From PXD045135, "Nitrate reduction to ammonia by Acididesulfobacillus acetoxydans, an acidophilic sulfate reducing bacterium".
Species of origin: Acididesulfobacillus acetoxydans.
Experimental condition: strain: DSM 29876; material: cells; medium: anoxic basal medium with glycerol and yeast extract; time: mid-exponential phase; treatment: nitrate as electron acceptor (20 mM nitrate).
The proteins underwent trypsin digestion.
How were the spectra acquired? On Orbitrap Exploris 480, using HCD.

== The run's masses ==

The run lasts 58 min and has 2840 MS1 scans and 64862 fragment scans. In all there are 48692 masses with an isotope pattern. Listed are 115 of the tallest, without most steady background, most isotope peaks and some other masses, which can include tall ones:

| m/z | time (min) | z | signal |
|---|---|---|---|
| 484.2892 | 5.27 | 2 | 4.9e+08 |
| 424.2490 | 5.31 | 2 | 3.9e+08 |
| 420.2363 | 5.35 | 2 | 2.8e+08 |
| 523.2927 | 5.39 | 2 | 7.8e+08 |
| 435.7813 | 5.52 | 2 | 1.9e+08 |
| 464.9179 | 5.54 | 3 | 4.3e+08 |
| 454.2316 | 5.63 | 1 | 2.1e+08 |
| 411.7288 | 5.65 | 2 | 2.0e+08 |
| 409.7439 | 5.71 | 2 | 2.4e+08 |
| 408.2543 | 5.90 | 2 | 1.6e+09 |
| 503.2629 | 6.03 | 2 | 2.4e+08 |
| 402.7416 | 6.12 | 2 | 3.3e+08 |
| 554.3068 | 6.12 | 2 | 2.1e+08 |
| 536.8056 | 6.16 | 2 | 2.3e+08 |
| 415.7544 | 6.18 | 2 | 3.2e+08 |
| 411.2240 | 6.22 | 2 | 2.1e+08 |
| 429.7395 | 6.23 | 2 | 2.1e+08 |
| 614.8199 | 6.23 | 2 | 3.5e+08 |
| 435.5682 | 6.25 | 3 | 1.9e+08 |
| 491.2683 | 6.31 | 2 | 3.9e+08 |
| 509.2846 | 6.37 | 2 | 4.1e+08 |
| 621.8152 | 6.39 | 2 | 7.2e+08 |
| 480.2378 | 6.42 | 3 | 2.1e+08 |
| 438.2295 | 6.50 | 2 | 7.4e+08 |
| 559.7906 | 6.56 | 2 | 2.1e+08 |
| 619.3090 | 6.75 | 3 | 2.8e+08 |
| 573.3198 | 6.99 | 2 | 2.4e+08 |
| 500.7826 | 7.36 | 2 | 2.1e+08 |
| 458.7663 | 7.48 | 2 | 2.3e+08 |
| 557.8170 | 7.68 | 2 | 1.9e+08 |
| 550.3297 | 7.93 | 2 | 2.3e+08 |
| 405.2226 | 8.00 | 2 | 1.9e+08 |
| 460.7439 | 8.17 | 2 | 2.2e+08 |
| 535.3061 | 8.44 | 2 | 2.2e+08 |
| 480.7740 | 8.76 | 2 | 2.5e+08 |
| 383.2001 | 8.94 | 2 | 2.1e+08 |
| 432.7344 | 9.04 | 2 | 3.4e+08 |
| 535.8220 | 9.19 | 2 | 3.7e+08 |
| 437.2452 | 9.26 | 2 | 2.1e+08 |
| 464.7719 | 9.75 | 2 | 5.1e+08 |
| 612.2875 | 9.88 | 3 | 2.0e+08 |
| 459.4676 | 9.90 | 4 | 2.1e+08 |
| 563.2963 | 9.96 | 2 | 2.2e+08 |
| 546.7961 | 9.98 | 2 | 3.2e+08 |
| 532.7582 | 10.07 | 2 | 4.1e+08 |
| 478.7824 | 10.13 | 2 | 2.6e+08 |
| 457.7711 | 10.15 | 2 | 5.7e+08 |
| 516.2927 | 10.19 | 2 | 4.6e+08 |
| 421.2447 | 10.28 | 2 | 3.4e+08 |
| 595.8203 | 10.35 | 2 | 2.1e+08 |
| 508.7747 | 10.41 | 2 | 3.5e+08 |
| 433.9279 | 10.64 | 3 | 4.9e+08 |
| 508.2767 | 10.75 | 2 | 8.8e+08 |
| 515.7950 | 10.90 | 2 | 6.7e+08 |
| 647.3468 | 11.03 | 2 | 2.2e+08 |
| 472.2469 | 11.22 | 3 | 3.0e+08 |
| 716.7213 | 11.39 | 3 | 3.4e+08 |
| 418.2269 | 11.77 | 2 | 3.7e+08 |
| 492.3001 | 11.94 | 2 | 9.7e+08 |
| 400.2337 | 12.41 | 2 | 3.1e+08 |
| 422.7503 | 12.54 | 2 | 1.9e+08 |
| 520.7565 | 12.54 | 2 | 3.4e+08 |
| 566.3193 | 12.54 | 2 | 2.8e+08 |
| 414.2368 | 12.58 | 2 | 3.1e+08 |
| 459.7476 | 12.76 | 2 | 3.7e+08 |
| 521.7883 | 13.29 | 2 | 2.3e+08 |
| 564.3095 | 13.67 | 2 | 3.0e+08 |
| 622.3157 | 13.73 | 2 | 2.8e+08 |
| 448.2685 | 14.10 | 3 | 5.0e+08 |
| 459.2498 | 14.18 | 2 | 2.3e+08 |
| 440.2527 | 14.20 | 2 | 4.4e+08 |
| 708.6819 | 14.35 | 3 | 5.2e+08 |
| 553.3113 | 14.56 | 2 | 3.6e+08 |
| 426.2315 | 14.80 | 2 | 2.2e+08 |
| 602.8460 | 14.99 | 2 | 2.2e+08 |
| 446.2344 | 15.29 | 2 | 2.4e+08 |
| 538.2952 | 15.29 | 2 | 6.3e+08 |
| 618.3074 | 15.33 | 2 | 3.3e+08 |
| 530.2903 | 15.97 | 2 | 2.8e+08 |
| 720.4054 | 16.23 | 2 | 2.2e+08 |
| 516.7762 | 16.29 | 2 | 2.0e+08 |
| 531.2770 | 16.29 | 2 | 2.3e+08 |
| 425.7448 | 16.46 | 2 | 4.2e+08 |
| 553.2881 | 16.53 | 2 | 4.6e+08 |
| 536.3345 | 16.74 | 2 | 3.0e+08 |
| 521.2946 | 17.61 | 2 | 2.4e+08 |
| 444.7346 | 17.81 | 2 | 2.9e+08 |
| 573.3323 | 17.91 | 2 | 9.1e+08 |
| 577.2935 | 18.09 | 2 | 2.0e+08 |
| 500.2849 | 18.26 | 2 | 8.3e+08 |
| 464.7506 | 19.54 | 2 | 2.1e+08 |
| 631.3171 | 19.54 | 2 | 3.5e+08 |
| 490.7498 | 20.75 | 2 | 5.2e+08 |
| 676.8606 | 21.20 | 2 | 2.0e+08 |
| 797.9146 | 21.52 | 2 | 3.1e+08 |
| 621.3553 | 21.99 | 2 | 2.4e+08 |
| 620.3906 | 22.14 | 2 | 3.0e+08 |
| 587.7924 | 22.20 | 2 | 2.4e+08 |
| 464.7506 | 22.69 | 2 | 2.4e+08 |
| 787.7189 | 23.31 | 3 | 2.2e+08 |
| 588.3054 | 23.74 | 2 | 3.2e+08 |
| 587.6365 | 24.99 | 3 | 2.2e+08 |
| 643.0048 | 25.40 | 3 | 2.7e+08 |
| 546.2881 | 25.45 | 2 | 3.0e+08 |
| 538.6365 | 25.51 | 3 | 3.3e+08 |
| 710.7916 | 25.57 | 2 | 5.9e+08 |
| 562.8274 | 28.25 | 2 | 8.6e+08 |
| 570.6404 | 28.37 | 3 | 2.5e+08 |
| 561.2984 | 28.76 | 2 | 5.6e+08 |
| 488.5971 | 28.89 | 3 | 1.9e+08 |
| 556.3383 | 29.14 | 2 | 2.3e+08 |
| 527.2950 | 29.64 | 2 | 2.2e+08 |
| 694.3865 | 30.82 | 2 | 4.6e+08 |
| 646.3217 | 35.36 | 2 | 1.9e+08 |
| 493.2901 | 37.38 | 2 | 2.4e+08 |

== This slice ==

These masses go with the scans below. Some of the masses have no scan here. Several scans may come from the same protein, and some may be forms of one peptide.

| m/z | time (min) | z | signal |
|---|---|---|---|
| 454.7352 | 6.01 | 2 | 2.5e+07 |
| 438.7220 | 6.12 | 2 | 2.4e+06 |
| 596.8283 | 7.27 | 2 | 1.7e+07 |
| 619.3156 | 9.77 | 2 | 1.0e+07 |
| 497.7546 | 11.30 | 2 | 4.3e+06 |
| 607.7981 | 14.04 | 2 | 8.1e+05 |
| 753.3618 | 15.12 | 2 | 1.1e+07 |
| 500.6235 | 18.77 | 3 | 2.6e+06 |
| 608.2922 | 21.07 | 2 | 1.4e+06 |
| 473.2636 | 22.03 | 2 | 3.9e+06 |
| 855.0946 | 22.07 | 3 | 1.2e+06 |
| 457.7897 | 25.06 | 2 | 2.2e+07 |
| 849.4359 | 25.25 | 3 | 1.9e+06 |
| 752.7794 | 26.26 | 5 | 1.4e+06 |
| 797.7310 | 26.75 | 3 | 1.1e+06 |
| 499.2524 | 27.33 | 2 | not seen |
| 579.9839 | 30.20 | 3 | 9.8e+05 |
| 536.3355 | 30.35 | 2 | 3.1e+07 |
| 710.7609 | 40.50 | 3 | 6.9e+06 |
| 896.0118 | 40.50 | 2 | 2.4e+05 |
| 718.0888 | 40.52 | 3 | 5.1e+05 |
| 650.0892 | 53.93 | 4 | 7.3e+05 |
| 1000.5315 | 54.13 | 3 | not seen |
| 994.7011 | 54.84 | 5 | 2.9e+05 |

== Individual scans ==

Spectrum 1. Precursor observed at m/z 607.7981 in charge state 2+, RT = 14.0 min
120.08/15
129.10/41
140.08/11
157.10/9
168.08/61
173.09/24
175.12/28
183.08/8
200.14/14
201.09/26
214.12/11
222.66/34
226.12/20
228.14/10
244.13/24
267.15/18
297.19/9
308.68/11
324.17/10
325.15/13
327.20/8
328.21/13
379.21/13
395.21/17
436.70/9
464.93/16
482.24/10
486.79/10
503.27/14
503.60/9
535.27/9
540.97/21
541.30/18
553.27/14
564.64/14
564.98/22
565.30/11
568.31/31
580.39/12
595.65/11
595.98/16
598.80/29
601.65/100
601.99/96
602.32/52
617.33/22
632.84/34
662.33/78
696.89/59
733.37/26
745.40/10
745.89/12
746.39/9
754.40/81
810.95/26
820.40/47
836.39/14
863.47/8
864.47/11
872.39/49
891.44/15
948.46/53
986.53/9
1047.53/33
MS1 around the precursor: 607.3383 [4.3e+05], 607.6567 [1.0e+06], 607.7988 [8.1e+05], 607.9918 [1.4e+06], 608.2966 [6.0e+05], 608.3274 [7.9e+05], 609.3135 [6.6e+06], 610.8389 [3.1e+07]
Interpretation: none found

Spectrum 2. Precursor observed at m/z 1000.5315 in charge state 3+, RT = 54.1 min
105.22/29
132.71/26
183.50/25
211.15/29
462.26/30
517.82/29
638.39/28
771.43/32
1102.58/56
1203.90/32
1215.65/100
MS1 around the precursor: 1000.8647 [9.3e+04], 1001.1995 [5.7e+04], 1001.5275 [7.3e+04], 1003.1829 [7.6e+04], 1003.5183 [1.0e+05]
Interpretation: PRQEFLPYALPLIEEDDIAEVVDSLK
Estimated probability: 60%
Other contenders: other, probability 40%
Source protein: DegT/DnrJ/EryC1/StrS aminotransferase family (DEACI_0248, A0A8S0WDW4), if the peptide is right
Peak identities: 462.26 y4; 771.43 b6; 1102.58 b9; 1215.65 b10

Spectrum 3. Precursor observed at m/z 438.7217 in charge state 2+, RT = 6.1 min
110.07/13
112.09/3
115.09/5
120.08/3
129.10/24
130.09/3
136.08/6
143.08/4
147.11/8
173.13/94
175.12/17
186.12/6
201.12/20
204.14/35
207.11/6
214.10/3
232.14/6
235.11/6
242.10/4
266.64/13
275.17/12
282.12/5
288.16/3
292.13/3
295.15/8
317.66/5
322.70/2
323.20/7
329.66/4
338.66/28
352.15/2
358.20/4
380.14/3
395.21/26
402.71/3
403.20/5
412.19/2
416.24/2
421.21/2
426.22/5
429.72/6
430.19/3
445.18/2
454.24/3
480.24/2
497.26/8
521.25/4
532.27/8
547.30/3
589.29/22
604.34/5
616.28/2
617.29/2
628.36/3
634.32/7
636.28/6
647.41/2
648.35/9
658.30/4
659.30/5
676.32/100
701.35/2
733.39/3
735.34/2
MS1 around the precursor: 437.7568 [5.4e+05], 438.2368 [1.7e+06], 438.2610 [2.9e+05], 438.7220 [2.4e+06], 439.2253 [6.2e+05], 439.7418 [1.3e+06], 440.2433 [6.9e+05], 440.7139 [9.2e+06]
Interpretation: SLSGHYGR
Estimated probability: 99%
Source protein: protein-tyrosine-phosphatase (DEACI_2071, A0A8S0Y0I0)
Peak identities: 110.07 imm. H; 112.09 imm. R-NH3; 136.08 imm. Y; 173.13 a2; 175.12 y1; 201.12 b2; 232.14 y2; 266.64 y4++; 282.12 internal-SGH; 288.16 b3; 295.15 y5++; 329.66 y6-H2O++; 338.66 y6++; 395.21 y3; 429.72 p-H2O++; 445.18 internal-SGHY; 532.27 y4; 589.29 y5; 658.30 y6-H2O; 659.30 y6-NH3; 676.32 y6

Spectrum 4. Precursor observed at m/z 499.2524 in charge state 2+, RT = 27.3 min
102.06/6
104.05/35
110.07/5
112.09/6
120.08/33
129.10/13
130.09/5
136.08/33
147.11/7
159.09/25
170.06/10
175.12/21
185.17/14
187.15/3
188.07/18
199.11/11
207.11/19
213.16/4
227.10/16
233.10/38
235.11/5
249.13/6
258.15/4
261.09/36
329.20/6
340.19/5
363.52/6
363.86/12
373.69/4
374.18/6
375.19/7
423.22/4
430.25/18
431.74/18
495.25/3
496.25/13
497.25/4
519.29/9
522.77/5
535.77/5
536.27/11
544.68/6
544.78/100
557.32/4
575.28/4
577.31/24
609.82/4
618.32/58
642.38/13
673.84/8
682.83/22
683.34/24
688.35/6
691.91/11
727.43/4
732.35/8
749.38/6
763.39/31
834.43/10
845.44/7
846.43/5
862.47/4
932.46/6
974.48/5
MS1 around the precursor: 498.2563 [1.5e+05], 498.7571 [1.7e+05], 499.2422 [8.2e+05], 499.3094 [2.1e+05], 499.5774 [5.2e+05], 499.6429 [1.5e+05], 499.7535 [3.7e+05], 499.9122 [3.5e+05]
Interpretation: YAWFTGPR
Estimated probability: 99%
Source protein: Glycoside hydrolase/deacetylase, beta/alpha-barrel (DEACI_0079, A0A8S0XUI2)
Peak identities: 112.09 imm. R-NH3; 120.08 imm. F; 136.08 imm. Y; 159.09 imm. W; 175.12 y1; 207.11 a2; 235.11 b2; 329.20 y3; 373.69 y6-NH3++; 430.25 y4; 577.31 y5; 763.39 y6; 834.43 y7

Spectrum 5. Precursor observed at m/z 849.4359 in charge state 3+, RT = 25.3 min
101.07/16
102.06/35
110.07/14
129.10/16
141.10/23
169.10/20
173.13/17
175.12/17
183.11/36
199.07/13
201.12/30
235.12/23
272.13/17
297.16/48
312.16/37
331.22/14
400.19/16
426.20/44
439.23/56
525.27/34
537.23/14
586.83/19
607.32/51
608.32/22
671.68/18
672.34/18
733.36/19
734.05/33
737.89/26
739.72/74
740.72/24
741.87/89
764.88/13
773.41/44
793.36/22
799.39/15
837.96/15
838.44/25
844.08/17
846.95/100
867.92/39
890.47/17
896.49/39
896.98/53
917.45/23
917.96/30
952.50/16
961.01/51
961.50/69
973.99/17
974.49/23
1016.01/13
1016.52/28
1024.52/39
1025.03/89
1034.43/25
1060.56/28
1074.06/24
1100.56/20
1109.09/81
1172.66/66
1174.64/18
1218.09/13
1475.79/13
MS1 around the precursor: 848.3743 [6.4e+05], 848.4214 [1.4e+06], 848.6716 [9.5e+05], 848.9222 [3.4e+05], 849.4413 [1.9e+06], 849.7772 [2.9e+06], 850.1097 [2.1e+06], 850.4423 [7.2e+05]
Interpretation: DGVQVTLVHDPENPHFMALDRR
Estimated probability: 90%
Source protein: D-alanine--D-alanine ligase (ddl, A0A8S0VXI6)
Peak identities: 101.07 imm. Q; 102.06 imm. E; 110.07 imm. H; 175.12 y1; 272.13 b3; 331.22 y2; 400.19 b4; 733.36 y12-NH3++; 741.87 y12++; 799.39 y13++; 867.92 y14++; 890.47 y7-H2O; 917.45 y15++; 917.96 y15++ isotope; 973.99 y16++; 974.49 y16++ isotope; 1016.01 y17-NH3++; 1016.52 y17-NH3++ isotope; 1024.52 y17++; 1025.03 y17++ isotope; 1074.06 y18++

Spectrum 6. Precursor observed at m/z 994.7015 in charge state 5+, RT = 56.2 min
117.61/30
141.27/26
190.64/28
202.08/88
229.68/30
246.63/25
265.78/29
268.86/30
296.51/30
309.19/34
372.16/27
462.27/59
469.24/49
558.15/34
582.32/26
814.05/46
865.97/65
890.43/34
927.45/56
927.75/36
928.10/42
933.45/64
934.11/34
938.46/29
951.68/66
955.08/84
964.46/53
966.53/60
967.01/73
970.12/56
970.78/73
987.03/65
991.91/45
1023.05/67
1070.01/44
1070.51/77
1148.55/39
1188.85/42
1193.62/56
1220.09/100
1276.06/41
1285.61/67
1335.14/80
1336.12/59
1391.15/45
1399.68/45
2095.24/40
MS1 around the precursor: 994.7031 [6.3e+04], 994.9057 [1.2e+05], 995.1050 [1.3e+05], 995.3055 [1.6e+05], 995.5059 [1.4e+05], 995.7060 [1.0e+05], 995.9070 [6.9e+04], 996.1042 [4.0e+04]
Interpretation: no peptide assigned

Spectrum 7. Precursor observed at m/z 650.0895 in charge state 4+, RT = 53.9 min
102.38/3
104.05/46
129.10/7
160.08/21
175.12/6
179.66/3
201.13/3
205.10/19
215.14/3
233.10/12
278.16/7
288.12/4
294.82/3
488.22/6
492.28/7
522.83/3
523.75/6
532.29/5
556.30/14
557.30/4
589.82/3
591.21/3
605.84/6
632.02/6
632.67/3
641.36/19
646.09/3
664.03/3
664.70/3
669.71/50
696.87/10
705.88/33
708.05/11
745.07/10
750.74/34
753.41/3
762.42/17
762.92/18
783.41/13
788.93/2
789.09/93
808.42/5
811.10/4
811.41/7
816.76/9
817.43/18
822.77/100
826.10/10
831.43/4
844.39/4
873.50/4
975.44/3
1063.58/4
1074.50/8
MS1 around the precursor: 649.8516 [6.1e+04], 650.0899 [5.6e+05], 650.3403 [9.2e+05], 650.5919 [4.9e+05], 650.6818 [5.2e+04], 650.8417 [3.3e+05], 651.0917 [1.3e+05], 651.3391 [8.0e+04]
Interpretation: MTDQDIRDVIEAVQTVVEHSRR
Estimated probability: 99%
Source protein: DegT/DnrJ/EryC1/StrS aminotransferase family (DEACI_0248, A0A8S0WDW4)
Peak identities: 104.05 imm. M; 175.12 y1; 201.13 internal-TV; 205.10 a2; 233.10 b2; 278.16 y4++; 488.22 b8++; 492.28 y8++; 556.30 y9++; 591.21 b5; 605.84 y10++; 632.02 y16+++; 641.36 y11++; 669.71 y17+++; 696.87 y12-H2O++; 705.88 y12++; 708.05 y18+++; 750.74 y19+++; 753.41 y13-H2O++; 762.42 y13++; 762.92 y13++ isotope; 789.09 y20+++; 808.42 b21+++; 822.77 y21+++; 975.44 b8; 1074.50 b9

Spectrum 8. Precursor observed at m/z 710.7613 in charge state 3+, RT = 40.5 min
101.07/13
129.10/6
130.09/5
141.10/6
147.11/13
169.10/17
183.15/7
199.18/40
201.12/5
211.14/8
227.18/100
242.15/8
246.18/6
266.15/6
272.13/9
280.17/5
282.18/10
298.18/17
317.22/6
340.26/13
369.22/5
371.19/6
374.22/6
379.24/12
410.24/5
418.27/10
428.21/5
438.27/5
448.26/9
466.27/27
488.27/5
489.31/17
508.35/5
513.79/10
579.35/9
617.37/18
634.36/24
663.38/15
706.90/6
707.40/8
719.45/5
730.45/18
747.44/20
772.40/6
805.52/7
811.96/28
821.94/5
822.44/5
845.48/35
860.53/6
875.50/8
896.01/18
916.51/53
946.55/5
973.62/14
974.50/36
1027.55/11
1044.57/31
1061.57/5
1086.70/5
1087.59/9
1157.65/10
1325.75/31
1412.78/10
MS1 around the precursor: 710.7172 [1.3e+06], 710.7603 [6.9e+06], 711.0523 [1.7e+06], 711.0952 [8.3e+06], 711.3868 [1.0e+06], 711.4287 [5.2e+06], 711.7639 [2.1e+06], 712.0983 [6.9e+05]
Interpretation: LLIPAPLSPALQADLQATAVK
Estimated probability: 99%
Source protein: D-alanine--D-alanine ligase (ddl, A0A8S0VXI6)
Peak identities: 101.07 imm. Q; 129.10 y1-H2O; 130.09 y1-NH3; 141.10 internal-PA-CO; 147.11 y1; 169.10 internal-PA; 183.15 internal-IP-CO; 199.18 a2; 201.12 y4-NH3++; 211.14 internal-IP; 227.18 b2; 242.15 internal-LQ; 246.18 y2; 266.15 internal-PAP; 280.17 internal-PLS-H2O; 282.18 internal-IPA; 298.18 internal-PLS; 317.22 y3; 340.26 b3; 369.22 internal-APLS; 379.24 internal-IPAP; 410.24 internal-PALQ; 418.27 y4; 428.21 internal-LQAD; 466.27 internal-PAPLS; 489.31 y5; 508.35 b5; 513.79 y10-H2O++; 579.35 internal-PLSPAL; 617.37 y6; 663.38 y13++; 706.90 y14++; 707.40 y14++ isotope; 730.45 y7; 805.52 b8; 811.96 y16++; 845.48 y8; 896.01 y18++; 916.51 y9; 973.62 b10; 1027.55 y10-NH3; 1044.57 y10; 1086.70 b11; 1157.65 y11; 1325.75 y13; 1412.78 y14

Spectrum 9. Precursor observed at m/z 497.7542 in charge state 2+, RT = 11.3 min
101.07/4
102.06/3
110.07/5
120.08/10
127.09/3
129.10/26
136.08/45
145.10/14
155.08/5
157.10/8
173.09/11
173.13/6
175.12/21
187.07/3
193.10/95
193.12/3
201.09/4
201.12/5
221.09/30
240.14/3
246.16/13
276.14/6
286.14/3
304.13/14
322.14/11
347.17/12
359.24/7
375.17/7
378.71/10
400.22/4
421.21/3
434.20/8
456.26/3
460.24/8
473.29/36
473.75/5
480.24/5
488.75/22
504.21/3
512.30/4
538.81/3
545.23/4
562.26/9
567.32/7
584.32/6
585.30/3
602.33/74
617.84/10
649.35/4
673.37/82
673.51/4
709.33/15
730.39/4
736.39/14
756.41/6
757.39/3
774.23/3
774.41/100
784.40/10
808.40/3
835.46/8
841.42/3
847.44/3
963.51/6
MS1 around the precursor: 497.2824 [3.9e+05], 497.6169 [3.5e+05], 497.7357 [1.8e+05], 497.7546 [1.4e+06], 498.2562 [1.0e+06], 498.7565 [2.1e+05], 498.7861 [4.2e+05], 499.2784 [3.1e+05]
Interpretation: GYTAENIAR
Estimated probability: 99%
Source protein: Xanthine and CO dehydrogenases maturation factor, XdhC/CoxF (DEACI_2474, A0A8S0Y391)
Peak identities: 102.06 imm. E; 136.08 imm. Y; 145.10 internal-TA-CO; 155.08 internal-TA-H2O; 173.09 internal-TA; 175.12 y1; 193.10 a2; 201.09 internal-AE; 221.09 b2; 246.16 y2; 304.13 b3-H2O; 322.14 b3; 359.24 y3; 375.17 b4-H2O; 378.71 y7-H2O++; 456.26 y4-NH3; 460.24 y8-H2O++; 473.29 y4; 488.75 p-H2O++; 504.21 b5-H2O; 584.32 y5-H2O; 585.30 y5-NH3; 602.33 y5; 673.37 y6; 756.41 y7-H2O; 757.39 y7-NH3; 774.41 y7
Likely interfering peptide: GVVTGIQVSHSHIR [z=3] - 157.10 b2; 649.35 y5; 736.39 y6; 835.46 y7; 963.51 y8

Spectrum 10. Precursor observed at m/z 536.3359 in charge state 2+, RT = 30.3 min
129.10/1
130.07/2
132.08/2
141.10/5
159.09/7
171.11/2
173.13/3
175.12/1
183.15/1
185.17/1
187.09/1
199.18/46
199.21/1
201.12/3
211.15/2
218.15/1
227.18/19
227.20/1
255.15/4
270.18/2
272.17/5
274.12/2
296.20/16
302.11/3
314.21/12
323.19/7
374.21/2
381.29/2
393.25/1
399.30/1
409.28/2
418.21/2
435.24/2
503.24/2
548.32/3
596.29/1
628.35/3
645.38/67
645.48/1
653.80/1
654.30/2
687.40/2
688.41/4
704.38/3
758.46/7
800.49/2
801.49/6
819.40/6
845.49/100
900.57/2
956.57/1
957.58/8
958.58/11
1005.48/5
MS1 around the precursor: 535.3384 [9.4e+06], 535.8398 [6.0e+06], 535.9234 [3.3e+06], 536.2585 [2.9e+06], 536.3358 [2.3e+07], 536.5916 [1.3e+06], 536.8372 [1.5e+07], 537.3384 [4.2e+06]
Interpretation: IISLPLYPR
Estimated probability: 99%
Source protein: DegT/DnrJ/EryC1/StrS aminotransferase family (DEACI_0248, A0A8S0WDW4)
Peak identities: 173.13 internal-IS-CO; 175.12 y1; 183.15 internal-LP-CO; 199.18 a2; 201.12 internal-IS; 211.15 internal-LP; 227.18 b2; 255.15 y2-NH3; 272.17 y2; 296.20 b3-H2O; 314.21 b3; 323.19 y5++; 374.21 internal-PLY; 409.28 b4-H2O; 418.21 y3-NH3; 435.24 y3; 548.32 y4; 628.35 y5-NH3; 645.38 y5; 758.46 y6; 800.49 b7; 845.49 y7; 958.58 y8

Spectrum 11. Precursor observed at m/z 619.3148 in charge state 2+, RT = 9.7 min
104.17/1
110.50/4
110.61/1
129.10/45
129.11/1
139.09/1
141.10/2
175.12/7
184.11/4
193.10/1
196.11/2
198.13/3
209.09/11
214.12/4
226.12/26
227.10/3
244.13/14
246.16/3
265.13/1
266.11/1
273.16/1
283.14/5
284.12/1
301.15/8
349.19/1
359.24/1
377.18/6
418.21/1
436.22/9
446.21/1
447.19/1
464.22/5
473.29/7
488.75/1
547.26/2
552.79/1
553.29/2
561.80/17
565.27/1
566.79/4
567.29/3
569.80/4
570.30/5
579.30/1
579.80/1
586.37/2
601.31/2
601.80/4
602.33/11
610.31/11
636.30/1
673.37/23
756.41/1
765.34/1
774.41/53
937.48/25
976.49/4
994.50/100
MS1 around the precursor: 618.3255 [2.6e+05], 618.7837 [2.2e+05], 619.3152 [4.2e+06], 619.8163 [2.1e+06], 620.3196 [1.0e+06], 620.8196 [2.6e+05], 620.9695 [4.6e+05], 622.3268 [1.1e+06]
Compared with scan 9, this peptide measures about 243.12 Da heavier. The peaks in common include that scan's y1, y2, y3, y4, y5, y6 and y7. Moved by the same mass: that scan's b2 to 464.22 (b4 here), b3 to 565.27 (b5 here).
Interpretation: DKGYTAENIAR
Estimated probability: 99%
Source protein: Xanthine and CO dehydrogenases maturation factor, XdhC/CoxF (DEACI_2474, A0A8S0Y391)
Peak identities: 129.11 imm. R; 175.12 y1; 226.12 b2-H2O; 227.10 b2-NH3; 244.13 b2; 246.16 y2; 273.16 a3; 283.14 b3-H2O; 284.12 b3-NH3; 301.15 b3; 349.19 internal-KGY; 359.24 y3; 436.22 a4; 446.21 b4-H2O; 447.19 b4-NH3; 464.22 b4; 473.29 y4; 488.75 y9-H2O++; 547.26 b5-H2O; 552.79 y10-H2O++; 561.80 y10++; 565.27 b5; 602.33 y5; 610.31 p-H2O++; 636.30 b6; 673.37 y6; 756.41 y7-H2O; 765.34 b7; 774.41 y7; 937.48 y8; 976.49 y9-H2O; 994.50 y9

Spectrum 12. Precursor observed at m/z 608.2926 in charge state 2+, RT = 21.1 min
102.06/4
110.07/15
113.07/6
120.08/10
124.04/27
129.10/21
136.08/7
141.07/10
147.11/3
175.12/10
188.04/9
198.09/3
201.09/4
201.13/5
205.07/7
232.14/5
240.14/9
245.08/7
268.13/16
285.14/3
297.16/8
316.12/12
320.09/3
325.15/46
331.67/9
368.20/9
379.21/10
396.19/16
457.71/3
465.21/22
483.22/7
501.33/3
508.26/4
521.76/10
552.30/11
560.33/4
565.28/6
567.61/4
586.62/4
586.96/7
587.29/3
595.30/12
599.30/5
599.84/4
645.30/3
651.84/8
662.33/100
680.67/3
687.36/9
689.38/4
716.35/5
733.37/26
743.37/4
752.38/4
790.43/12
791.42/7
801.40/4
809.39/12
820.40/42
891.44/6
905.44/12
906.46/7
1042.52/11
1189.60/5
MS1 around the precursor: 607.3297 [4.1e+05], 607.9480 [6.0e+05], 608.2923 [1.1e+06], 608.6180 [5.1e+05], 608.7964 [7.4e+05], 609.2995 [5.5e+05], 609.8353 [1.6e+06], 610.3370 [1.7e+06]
Interpretation: (pyro)-QGVGASAPGEFGR
Estimated probability: 99%
Source protein: D-alanine--D-alanine ligase (ddl, A0A8S0VXI6)
Peak identities: 102.06 imm. E; 120.08 imm. F; 141.07 a2; 175.12 y1; 232.14 y2; 240.14 a3; 268.13 b3; 297.16 a4; 325.15 b4; 331.67 y6++; 368.20 a5; 379.21 y3; 396.19 b5; 465.21 b6-H2O; 483.22 b6; 508.26 y4; 565.28 y5; 599.30 p-H2O++; 645.30 y6-NH3; 662.33 y6; 716.35 y7-NH3; 733.37 y7; 820.40 y8; 891.44 y9

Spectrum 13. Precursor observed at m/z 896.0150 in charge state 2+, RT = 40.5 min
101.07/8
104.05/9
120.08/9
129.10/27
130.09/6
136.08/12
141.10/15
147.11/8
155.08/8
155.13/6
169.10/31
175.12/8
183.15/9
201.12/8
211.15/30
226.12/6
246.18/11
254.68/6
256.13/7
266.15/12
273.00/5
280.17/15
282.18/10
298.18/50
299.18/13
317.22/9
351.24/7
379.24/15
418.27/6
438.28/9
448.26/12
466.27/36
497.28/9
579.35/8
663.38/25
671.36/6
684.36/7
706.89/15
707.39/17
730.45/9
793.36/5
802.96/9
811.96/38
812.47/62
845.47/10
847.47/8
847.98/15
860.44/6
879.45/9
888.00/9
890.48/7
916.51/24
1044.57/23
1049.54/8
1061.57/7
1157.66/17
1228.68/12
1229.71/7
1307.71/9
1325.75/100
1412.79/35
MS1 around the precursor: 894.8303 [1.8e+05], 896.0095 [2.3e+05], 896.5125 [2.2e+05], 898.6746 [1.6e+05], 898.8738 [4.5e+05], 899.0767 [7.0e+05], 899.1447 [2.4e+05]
Relative to scan 8, this peptide measures about 339.25 Da lighter. The two peak together, so the shorter may have broken off the longer in the ion source. Shared peaks include that scan's y9, y10, y11, y13, y13++, y14, y14++ and y16++. Shifted by that mass: scan 8's b5 to 169.10 (b2 here), b8 to 466.27 (b5 here).
Interpretation: PAPLSPALQADLQATAVK
Estimated probability: 99%
Source protein: D-alanine--D-alanine ligase (ddl, A0A8S0VXI6)
Peak identities: 101.07 imm. Q; 129.10 y1-H2O; 130.09 y1-NH3; 141.10 a2; 147.11 y1; 169.10 b2; 183.15 internal-PL-CO; 201.12 internal-LS; 211.15 internal-PL; 246.18 y2; 256.13 internal-SPA; 266.15 b3; 280.17 internal-PLS-H2O; 282.18 internal-APL; 298.18 internal-PLS; 317.22 y3; 351.24 a4; 379.24 b4; 418.27 y4; 438.28 a5; 448.26 b5-H2O; 466.27 b5; 579.35 internal-PLSPAL; 663.38 y13++; 706.89 y14++; 707.39 y14++ isotope; 730.45 y7; 802.96 y16-H2O++; 811.96 y16++; 812.47 y16++ isotope; 845.47 y8; 916.51 y9; 1044.57 y10; 1061.57 b11; 1157.66 y11; 1228.68 y12; 1325.75 y13; 1412.79 y14

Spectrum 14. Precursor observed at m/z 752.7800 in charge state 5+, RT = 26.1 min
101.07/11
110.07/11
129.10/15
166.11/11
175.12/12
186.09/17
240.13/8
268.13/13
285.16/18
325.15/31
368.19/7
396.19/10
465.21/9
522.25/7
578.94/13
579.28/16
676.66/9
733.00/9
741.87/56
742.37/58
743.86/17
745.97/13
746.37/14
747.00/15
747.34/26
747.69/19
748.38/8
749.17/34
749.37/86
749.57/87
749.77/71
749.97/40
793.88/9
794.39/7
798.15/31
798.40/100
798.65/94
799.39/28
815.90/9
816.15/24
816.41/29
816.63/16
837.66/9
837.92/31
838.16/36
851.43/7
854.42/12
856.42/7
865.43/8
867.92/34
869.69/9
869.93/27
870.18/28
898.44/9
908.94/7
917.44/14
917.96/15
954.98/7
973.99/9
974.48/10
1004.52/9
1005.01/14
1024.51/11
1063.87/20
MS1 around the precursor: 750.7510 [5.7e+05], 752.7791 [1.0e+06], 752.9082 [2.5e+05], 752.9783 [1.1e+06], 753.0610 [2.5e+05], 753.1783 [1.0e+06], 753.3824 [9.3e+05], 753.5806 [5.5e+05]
Relative to scan 5, this peptide measures about 1213.58 Da heavier. Recurring here: that scan's y1, y12++, y13++, y14++, y15++, y16++ and y17++.
Interpretation: QGVGASAPGEFGRDGVQVTLVHDPENPHFMALDRR
Estimated probability: 90%
Source protein: D-alanine--D-alanine ligase (ddl, A0A8S0VXI6)
Peak identities: 101.07 a1; 110.07 imm. H; 166.11 y2++; 175.12 y1; 186.09 b2; 268.13 b3-NH3; 285.16 b3; 325.15 b4-NH3; 396.19 b5-NH3; 578.94 y14+++; 579.28 y14+++ isotope; 741.87 y12++; 742.37 y12++ isotope; 749.17 p-H2O^5; 749.37 p-NH3^5; 749.57 p-NH3^5 isotope; 749.77 p-NH3^5 2nd isotope; 749.97 p-NH3^5 3rd isotope; 799.39 y13++; 867.92 y14++; 898.44 b19-H2O++; 908.94 y15-NH3++; 917.44 y15++; 954.98 b20-H2O++; 973.99 y16++; 1004.52 b21-H2O++; 1005.01 b21-NH3++; 1024.51 y17++; 1063.87 y28+++

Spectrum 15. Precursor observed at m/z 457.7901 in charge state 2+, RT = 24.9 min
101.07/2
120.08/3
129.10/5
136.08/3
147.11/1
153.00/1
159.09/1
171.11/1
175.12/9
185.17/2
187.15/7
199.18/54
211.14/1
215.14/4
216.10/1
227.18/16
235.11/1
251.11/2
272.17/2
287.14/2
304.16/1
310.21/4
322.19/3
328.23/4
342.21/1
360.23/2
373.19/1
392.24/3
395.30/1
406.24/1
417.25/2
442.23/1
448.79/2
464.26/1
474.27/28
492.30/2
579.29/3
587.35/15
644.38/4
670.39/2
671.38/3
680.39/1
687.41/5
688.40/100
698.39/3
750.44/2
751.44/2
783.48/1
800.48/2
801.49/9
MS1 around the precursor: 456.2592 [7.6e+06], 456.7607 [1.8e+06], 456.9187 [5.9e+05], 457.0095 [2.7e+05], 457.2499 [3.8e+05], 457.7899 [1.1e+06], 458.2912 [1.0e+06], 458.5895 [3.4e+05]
Interpretation: LITLGLER
Estimated probability: 99%
Source protein: D-alanine--D-alanine ligase (ddl, A0A8S0VXI6)
Peak identities: 171.11 internal-LG; 175.12 y1; 187.15 internal-IT-CO; 199.18 a2; 215.14 internal-IT; 227.18 b2; 287.14 y2-NH3; 304.16 y2; 310.21 b3-H2O; 328.23 b3; 392.24 y7-H2O++; 417.25 y3; 448.79 p-H2O++; 474.27 y4; 587.35 y5; 670.39 y6-H2O; 671.38 y6-NH3; 688.40 y6; 783.48 y7-H2O; 801.49 y7

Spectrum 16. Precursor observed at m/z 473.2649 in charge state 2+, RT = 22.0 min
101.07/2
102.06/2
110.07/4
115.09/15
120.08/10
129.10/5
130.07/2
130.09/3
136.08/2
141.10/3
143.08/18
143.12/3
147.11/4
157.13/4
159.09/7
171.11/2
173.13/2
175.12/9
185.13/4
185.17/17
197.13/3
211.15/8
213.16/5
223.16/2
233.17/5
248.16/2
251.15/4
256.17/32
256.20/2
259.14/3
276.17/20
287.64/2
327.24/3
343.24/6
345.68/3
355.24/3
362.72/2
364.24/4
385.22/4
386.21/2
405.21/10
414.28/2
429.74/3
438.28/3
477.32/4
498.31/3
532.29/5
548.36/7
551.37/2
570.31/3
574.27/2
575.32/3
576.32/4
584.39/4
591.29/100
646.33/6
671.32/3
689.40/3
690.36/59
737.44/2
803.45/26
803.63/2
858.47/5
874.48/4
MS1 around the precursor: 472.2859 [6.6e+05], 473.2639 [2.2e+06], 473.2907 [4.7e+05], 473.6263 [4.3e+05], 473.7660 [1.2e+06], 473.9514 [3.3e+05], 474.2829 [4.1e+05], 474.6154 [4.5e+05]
Interpretation: AALVWETR
Estimated probability: 99%
Source protein: Xanthine and CO dehydrogenases maturation factor, XdhC/CoxF (DEACI_2474, A0A8S0Y391)
Peak identities: 102.06 imm. E; 115.09 a2; 143.08 b2; 157.13 internal-AL-CO; 159.09 imm. W; 175.12 y1; 185.13 internal-AL; 185.17 internal-LV-CO; 213.16 internal-LV; 256.17 b3; 259.14 y2-NH3; 276.17 y2; 287.64 y4-NH3++; 327.24 a4; 345.68 y5++; 355.24 b4; 405.21 y3; 574.27 y4-NH3; 591.29 y4; 690.36 y5; 803.45 y6; 874.48 y7
Likely interfering peptide: HLIIAAGGTGLAPVK [z=3] - 147.11 y1; 251.15 b2; 343.24 y3; 364.24 b3; 477.32 b4; 548.36 b5

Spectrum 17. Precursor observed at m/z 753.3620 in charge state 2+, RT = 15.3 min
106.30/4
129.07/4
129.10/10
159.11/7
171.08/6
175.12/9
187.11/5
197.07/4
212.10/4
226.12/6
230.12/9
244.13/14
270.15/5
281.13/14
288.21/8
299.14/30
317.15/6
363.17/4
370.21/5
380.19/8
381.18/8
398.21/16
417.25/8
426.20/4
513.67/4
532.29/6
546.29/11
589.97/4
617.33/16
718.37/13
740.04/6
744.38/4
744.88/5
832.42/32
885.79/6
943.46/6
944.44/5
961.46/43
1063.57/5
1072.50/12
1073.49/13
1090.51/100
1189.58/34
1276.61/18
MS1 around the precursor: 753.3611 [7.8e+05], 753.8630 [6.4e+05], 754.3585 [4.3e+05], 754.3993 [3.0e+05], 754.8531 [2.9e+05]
Interpretation: GATSVEENTAEEIR
Estimated probability: 99%
Source protein: chorismate mutase (DEACI_2585, A0A8S0XY28)
Peak identities: 129.07 b2; 159.11 internal-SV-CO; 175.12 y1; 187.11 internal-SV; 212.10 b3-H2O; 230.12 b3; 288.21 y2; 299.14 b4-H2O; 317.15 b4; 398.21 b5-H2O; 417.25 y3; 546.29 y4; 617.33 y5; 718.37 y6; 832.42 y7; 943.46 y8-H2O; 944.44 y8-NH3; 961.46 y8; 1072.50 y9-H2O; 1073.49 y9-NH3; 1090.51 y9; 1189.58 y10; 1276.61 y11

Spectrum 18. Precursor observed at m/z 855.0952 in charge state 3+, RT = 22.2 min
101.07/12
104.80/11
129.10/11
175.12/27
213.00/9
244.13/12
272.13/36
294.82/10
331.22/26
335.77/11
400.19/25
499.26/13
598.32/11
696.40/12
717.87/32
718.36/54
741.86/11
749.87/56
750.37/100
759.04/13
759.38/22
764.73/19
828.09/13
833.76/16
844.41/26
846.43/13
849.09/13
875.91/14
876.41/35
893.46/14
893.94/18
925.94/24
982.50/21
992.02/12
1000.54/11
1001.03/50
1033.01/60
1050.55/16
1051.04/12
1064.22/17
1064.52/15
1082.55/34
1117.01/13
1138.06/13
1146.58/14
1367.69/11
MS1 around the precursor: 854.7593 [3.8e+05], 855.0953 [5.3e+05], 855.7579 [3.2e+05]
Interpretation: DGVQVTLVHDPEN(deam)PHFM(ox)ALDRR
Estimated probability: 45%
Other contenders: DGVQVTLVHDPEN(deam)PH(ox)FMALDRR, probability 10%; other, probability 45%
Too few site-determining ions to place the modification firmly.
Source protein: D-alanine--D-alanine ligase (ddl, A0A8S0VXI6), if the peptide is right
Peak identities (first sequence): 101.07 imm. Q; 175.12 y1; 244.13 a3; 272.13 b3; 331.22 y2; 400.19 b4; 499.26 b5; 718.36 y12-CH4SO++; 741.86 y12-NH3++; 750.37 y12++; 833.76 p-CH4SO+++; 849.09 p-H2O+++; 876.41 y14++; 893.94 b16++; 925.94 y15++; 982.50 y16++; 1033.01 y17++; 1082.55 y18++; 1117.01 b20++; 1138.06 y19-NH3++; 1146.58 y19++

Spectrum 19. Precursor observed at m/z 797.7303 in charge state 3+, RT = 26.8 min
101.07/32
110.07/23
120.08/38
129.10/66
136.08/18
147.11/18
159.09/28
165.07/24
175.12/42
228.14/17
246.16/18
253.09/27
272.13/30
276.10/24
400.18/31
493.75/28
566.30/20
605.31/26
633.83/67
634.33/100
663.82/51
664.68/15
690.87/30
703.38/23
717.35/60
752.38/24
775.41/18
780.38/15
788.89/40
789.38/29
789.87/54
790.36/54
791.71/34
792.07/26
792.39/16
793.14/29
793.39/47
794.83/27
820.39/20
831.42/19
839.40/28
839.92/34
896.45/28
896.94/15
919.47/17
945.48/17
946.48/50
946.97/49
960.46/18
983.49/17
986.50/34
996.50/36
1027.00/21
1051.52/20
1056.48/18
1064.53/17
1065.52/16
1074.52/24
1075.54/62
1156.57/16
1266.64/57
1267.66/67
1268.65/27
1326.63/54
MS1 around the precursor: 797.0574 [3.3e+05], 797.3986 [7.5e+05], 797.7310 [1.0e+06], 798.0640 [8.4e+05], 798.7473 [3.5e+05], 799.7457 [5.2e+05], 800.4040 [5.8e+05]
Interpretation: DGVQVTLVHDPENPHFMALDR isolated at M+1
Estimated probability: 99%
Source protein: D-alanine--D-alanine ligase (ddl, A0A8S0VXI6)
Peak identities: 101.07 imm. Q; 110.07 imm. H; 120.08 imm. F; 175.12 y1; 272.13 b3; 400.18 b4; 493.75 y8++; 605.31 y5; 663.82 y11++; 752.38 y6; 789.87 y13++; 791.71 p-NH3+++; 839.40 y14++; 946.48 y16++; 986.50 y8; 1051.52 y18-NH3++; 1064.53 b10; 1326.63 y11

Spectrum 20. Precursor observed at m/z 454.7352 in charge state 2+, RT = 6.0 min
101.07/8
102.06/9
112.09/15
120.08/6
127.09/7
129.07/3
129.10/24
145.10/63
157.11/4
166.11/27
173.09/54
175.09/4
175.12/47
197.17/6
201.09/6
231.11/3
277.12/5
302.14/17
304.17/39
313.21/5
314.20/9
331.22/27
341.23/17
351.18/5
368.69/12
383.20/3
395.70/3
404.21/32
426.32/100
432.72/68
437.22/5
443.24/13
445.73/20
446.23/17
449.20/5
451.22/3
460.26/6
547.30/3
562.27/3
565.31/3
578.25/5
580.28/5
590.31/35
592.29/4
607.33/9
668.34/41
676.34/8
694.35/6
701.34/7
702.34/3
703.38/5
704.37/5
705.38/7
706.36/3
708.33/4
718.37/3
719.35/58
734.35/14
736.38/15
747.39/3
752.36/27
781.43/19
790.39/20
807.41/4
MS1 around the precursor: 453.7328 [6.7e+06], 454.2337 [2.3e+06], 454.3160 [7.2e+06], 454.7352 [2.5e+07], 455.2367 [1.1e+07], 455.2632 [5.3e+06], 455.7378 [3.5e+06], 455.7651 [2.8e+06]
Interpretation: TAEFERR
Estimated probability: 99%
Source protein: DegT/DnrJ/EryC1/StrS aminotransferase family (DEACI_0248, A0A8S0WDW4)
Peak identities: 102.06 imm. E; 112.09 imm. R-NH3; 120.08 imm. F; 145.10 a2; 157.11 y1-H2O; 173.09 b2; 175.12 y1; 201.09 internal-AE; 277.12 internal-EF; 302.14 b3; 304.17 y4++; 314.20 y2-NH3; 331.22 y2; 368.69 y5++; 395.70 y6-NH3++; 404.21 y6++; 443.24 y3-NH3; 445.73 p-H2O++; 446.23 p-NH3++; 449.20 b4; 460.26 y3; 562.27 internal-EFER; 578.25 b5; 590.31 y4-NH3; 607.33 y4; 718.37 y5-H2O; 719.35 y5-NH3; 734.35 b6; 736.38 y5; 790.39 y6-NH3; 807.41 y6

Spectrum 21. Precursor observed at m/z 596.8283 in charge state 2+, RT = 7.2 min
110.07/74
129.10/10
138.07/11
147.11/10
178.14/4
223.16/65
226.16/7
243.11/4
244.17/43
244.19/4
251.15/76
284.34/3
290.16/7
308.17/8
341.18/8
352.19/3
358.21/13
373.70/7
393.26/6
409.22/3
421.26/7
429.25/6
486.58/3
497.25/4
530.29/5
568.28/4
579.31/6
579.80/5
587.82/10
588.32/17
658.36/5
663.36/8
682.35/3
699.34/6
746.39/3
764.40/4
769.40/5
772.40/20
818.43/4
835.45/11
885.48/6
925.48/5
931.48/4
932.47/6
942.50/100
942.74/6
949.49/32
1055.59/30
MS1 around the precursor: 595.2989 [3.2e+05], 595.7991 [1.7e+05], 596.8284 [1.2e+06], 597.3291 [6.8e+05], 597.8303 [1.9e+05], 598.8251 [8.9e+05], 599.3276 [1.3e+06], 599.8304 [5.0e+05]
Interpretation: HLGINQTANPK
Estimated probability: 99%
Source protein: Xanthine and CO dehydrogenases maturation factor, XdhC/CoxF (DEACI_2474, A0A8S0Y391)
Peak identities: 110.07 imm. H; 129.10 y1-H2O; 147.11 y1; 223.16 a2; 226.16 y2-H2O; 243.11 internal-NQ; 244.17 y2; 251.15 b2; 290.16 b3-H2O; 308.17 b3; 341.18 y3-NH3; 358.21 y3; 373.70 b7-H2O++; 393.26 a4; 409.22 b8-H2O++; 421.26 b4; 429.25 y4; 530.29 y5; 587.82 p-H2O++; 588.32 p-NH3++; 658.36 y6; 663.36 b6; 746.39 b7-H2O; 764.40 b7; 772.40 y7; 818.43 b8-NH3; 835.45 b8; 885.48 y8; 925.48 y9-NH3; 931.48 b9-H2O; 932.47 b9-NH3; 942.50 y9; 949.49 b9; 1055.59 y10

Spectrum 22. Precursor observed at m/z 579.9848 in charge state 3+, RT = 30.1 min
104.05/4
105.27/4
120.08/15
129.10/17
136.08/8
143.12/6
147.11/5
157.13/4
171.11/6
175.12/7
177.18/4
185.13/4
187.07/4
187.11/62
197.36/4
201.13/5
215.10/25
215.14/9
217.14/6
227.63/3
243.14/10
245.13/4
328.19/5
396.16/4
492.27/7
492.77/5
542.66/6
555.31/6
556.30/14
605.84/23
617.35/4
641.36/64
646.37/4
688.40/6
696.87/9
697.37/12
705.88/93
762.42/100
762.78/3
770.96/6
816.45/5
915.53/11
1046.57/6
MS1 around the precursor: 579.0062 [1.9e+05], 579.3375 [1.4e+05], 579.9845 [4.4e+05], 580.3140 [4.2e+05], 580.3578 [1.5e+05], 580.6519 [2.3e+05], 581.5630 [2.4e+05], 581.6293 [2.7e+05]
Relative to scan 7, the neutral mass is about 859.40 Da lighter. Shared peaks include scan 7's y1, y8++, y9++, y10++, y11++, y12++ and y13++. Moved by the same mass: scan 7's b9 to 215.10 (b2 here).
Interpretation: DVIEAVQTVVEHSRR
Estimated probability: 99%
Source protein: DegT/DnrJ/EryC1/StrS aminotransferase family (DEACI_0248, A0A8S0WDW4)
Peak identities: 143.12 internal-AV-CO; 171.11 internal-AV; 175.12 y1; 187.11 a2; 201.13 internal-TV; 215.10 b2; 215.14 internal-IE-CO; 243.14 internal-IE; 328.19 b3; 492.27 y8++; 555.31 y4; 556.30 y9++; 605.84 y10++; 641.36 y11++; 696.87 y12-H2O++; 697.37 y12-H2O++ isotope; 705.88 y12++; 762.42 y13++

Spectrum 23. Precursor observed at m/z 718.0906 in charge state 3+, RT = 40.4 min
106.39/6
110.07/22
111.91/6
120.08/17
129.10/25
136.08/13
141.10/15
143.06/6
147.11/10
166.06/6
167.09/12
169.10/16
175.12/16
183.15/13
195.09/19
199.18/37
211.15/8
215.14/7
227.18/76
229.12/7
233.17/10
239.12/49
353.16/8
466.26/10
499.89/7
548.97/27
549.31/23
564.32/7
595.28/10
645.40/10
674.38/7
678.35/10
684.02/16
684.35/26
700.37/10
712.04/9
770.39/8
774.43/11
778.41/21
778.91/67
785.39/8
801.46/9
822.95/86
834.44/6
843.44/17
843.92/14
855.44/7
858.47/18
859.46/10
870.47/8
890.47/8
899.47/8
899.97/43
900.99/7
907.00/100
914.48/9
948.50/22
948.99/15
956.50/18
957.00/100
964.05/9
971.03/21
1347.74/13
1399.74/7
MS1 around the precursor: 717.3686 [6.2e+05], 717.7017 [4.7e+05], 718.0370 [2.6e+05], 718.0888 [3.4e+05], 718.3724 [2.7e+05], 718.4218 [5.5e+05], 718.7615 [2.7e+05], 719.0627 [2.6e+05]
Interpretation: LLIPAPLSPALQADLQATAVK with a sodium ion in place of a proton (+21.982 Da); the site is not settled
Estimated probability: 40%
Other contenders: other, probability 60%
Source protein: D-alanine--D-alanine ligase (ddl, A0A8S0VXI6), if the peptide is right
Peak identities: 129.10 y1-H2O; 147.11 y1; 199.18 a2; 227.18 b2; 774.43 y15++; 822.95 y16++; 858.47 y17++; 907.00 y18++; 1347.74 y13

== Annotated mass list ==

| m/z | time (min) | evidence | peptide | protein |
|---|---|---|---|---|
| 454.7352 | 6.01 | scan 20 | TAEFERR | DegT/DnrJ/EryC1/StrS aminotransferase family (A0A8S0WDW4) |
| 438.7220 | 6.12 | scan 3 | SLSGHYGR | protein-tyrosine-phosphatase (A0A8S0Y0I0) |
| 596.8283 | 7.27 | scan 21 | HLGINQTANPK | Xanthine and CO dehydrogenases maturation factor, XdhC/CoxF (A0A8S0Y391) |
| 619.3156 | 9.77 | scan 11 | DKGYTAENIAR | Xanthine and CO dehydrogenases maturation factor, XdhC/CoxF (A0A8S0Y391) |
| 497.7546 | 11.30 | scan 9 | GYTAENIAR | Xanthine and CO dehydrogenases maturation factor, XdhC/CoxF (A0A8S0Y391) |
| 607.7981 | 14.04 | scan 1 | no label | - |
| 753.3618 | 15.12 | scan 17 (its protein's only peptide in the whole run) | GATSVEENTAEEIR | chorismate mutase (A0A8S0XY28) (rests on one peptide) |
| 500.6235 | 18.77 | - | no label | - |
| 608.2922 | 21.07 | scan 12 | (pyro)-QGVGASAPGEFGR | ddl |
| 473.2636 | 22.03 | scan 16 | AALVWETR | Xanthine and CO dehydrogenases maturation factor, XdhC/CoxF (A0A8S0Y391) |
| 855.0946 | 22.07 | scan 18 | DGVQVTLVHDPEN(deam)PHFM(ox)ALDRR (only a guess) | ddl, if the peptide is right |
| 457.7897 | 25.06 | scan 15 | LITLGLER | ddl |
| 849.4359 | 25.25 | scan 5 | DGVQVTLVHDPENPHFMALDRR | ddl |
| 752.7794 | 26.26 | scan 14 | QGVGASAPGEFGRDGVQVTLVHDPENPHFMALDRR | ddl |
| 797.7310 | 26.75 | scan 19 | DGVQVTLVHDPENPHFMALDR isolated at M+1 | ddl |
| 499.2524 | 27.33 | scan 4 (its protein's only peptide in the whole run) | YAWFTGPR | Glycoside hydrolase/deacetylase, beta/alpha-barrel (A0A8S0XUI2) (rests on one peptide) |
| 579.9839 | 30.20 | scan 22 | DVIEAVQTVVEHSRR | DegT/DnrJ/EryC1/StrS aminotransferase family (A0A8S0WDW4) |
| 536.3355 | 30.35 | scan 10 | IISLPLYPR | DegT/DnrJ/EryC1/StrS aminotransferase family (A0A8S0WDW4) |
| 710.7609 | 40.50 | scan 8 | LLIPAPLSPALQADLQATAVK | ddl |
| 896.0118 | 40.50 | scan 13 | PAPLSPALQADLQATAVK | ddl |
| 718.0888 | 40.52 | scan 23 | LLIPAPLSPALQADLQATAVK and a sodium ion in place of a proton (+21.982 Da), position not fixed by the fragments (only a guess) | ddl, if the peptide is right |
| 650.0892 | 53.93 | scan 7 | MTDQDIRDVIEAVQTVVEHSRR | DegT/DnrJ/EryC1/StrS aminotransferase family (A0A8S0WDW4) |
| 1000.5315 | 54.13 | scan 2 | PRQEFLPYALPLIEEDDIAEVVDSLK (uncertain) | DegT/DnrJ/EryC1/StrS aminotransferase family (A0A8S0WDW4), if the peptide is right |
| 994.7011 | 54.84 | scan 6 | no label | - |

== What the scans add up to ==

- Scans 5, 8, 12, 13, 14, 15 and 19: 7 peptides of D-alanine--D-alanine ligase (ddl, A0A8S0VXI6). These scans cover residues 63-97, 276-296 and 354-361 of its 373 residues. Scans 18 and 23 may belong here too.
- Scans 7, 10, 20 and 22: 4 peptides of DegT/DnrJ/EryC1/StrS aminotransferase family (DEACI_0248, A0A8S0WDW4). These scans cover residues 37-43 and 357-387 of its 387 residues. Scan 2 may belong here too.
- Scans 9, 11, 16 and 21: 4 peptides of Xanthine and CO dehydrogenases maturation factor, XdhC/CoxF (DEACI_2474, A0A8S0Y391). These scans cover residues 80-90, 170-177 and 299-309 of its 351 residues.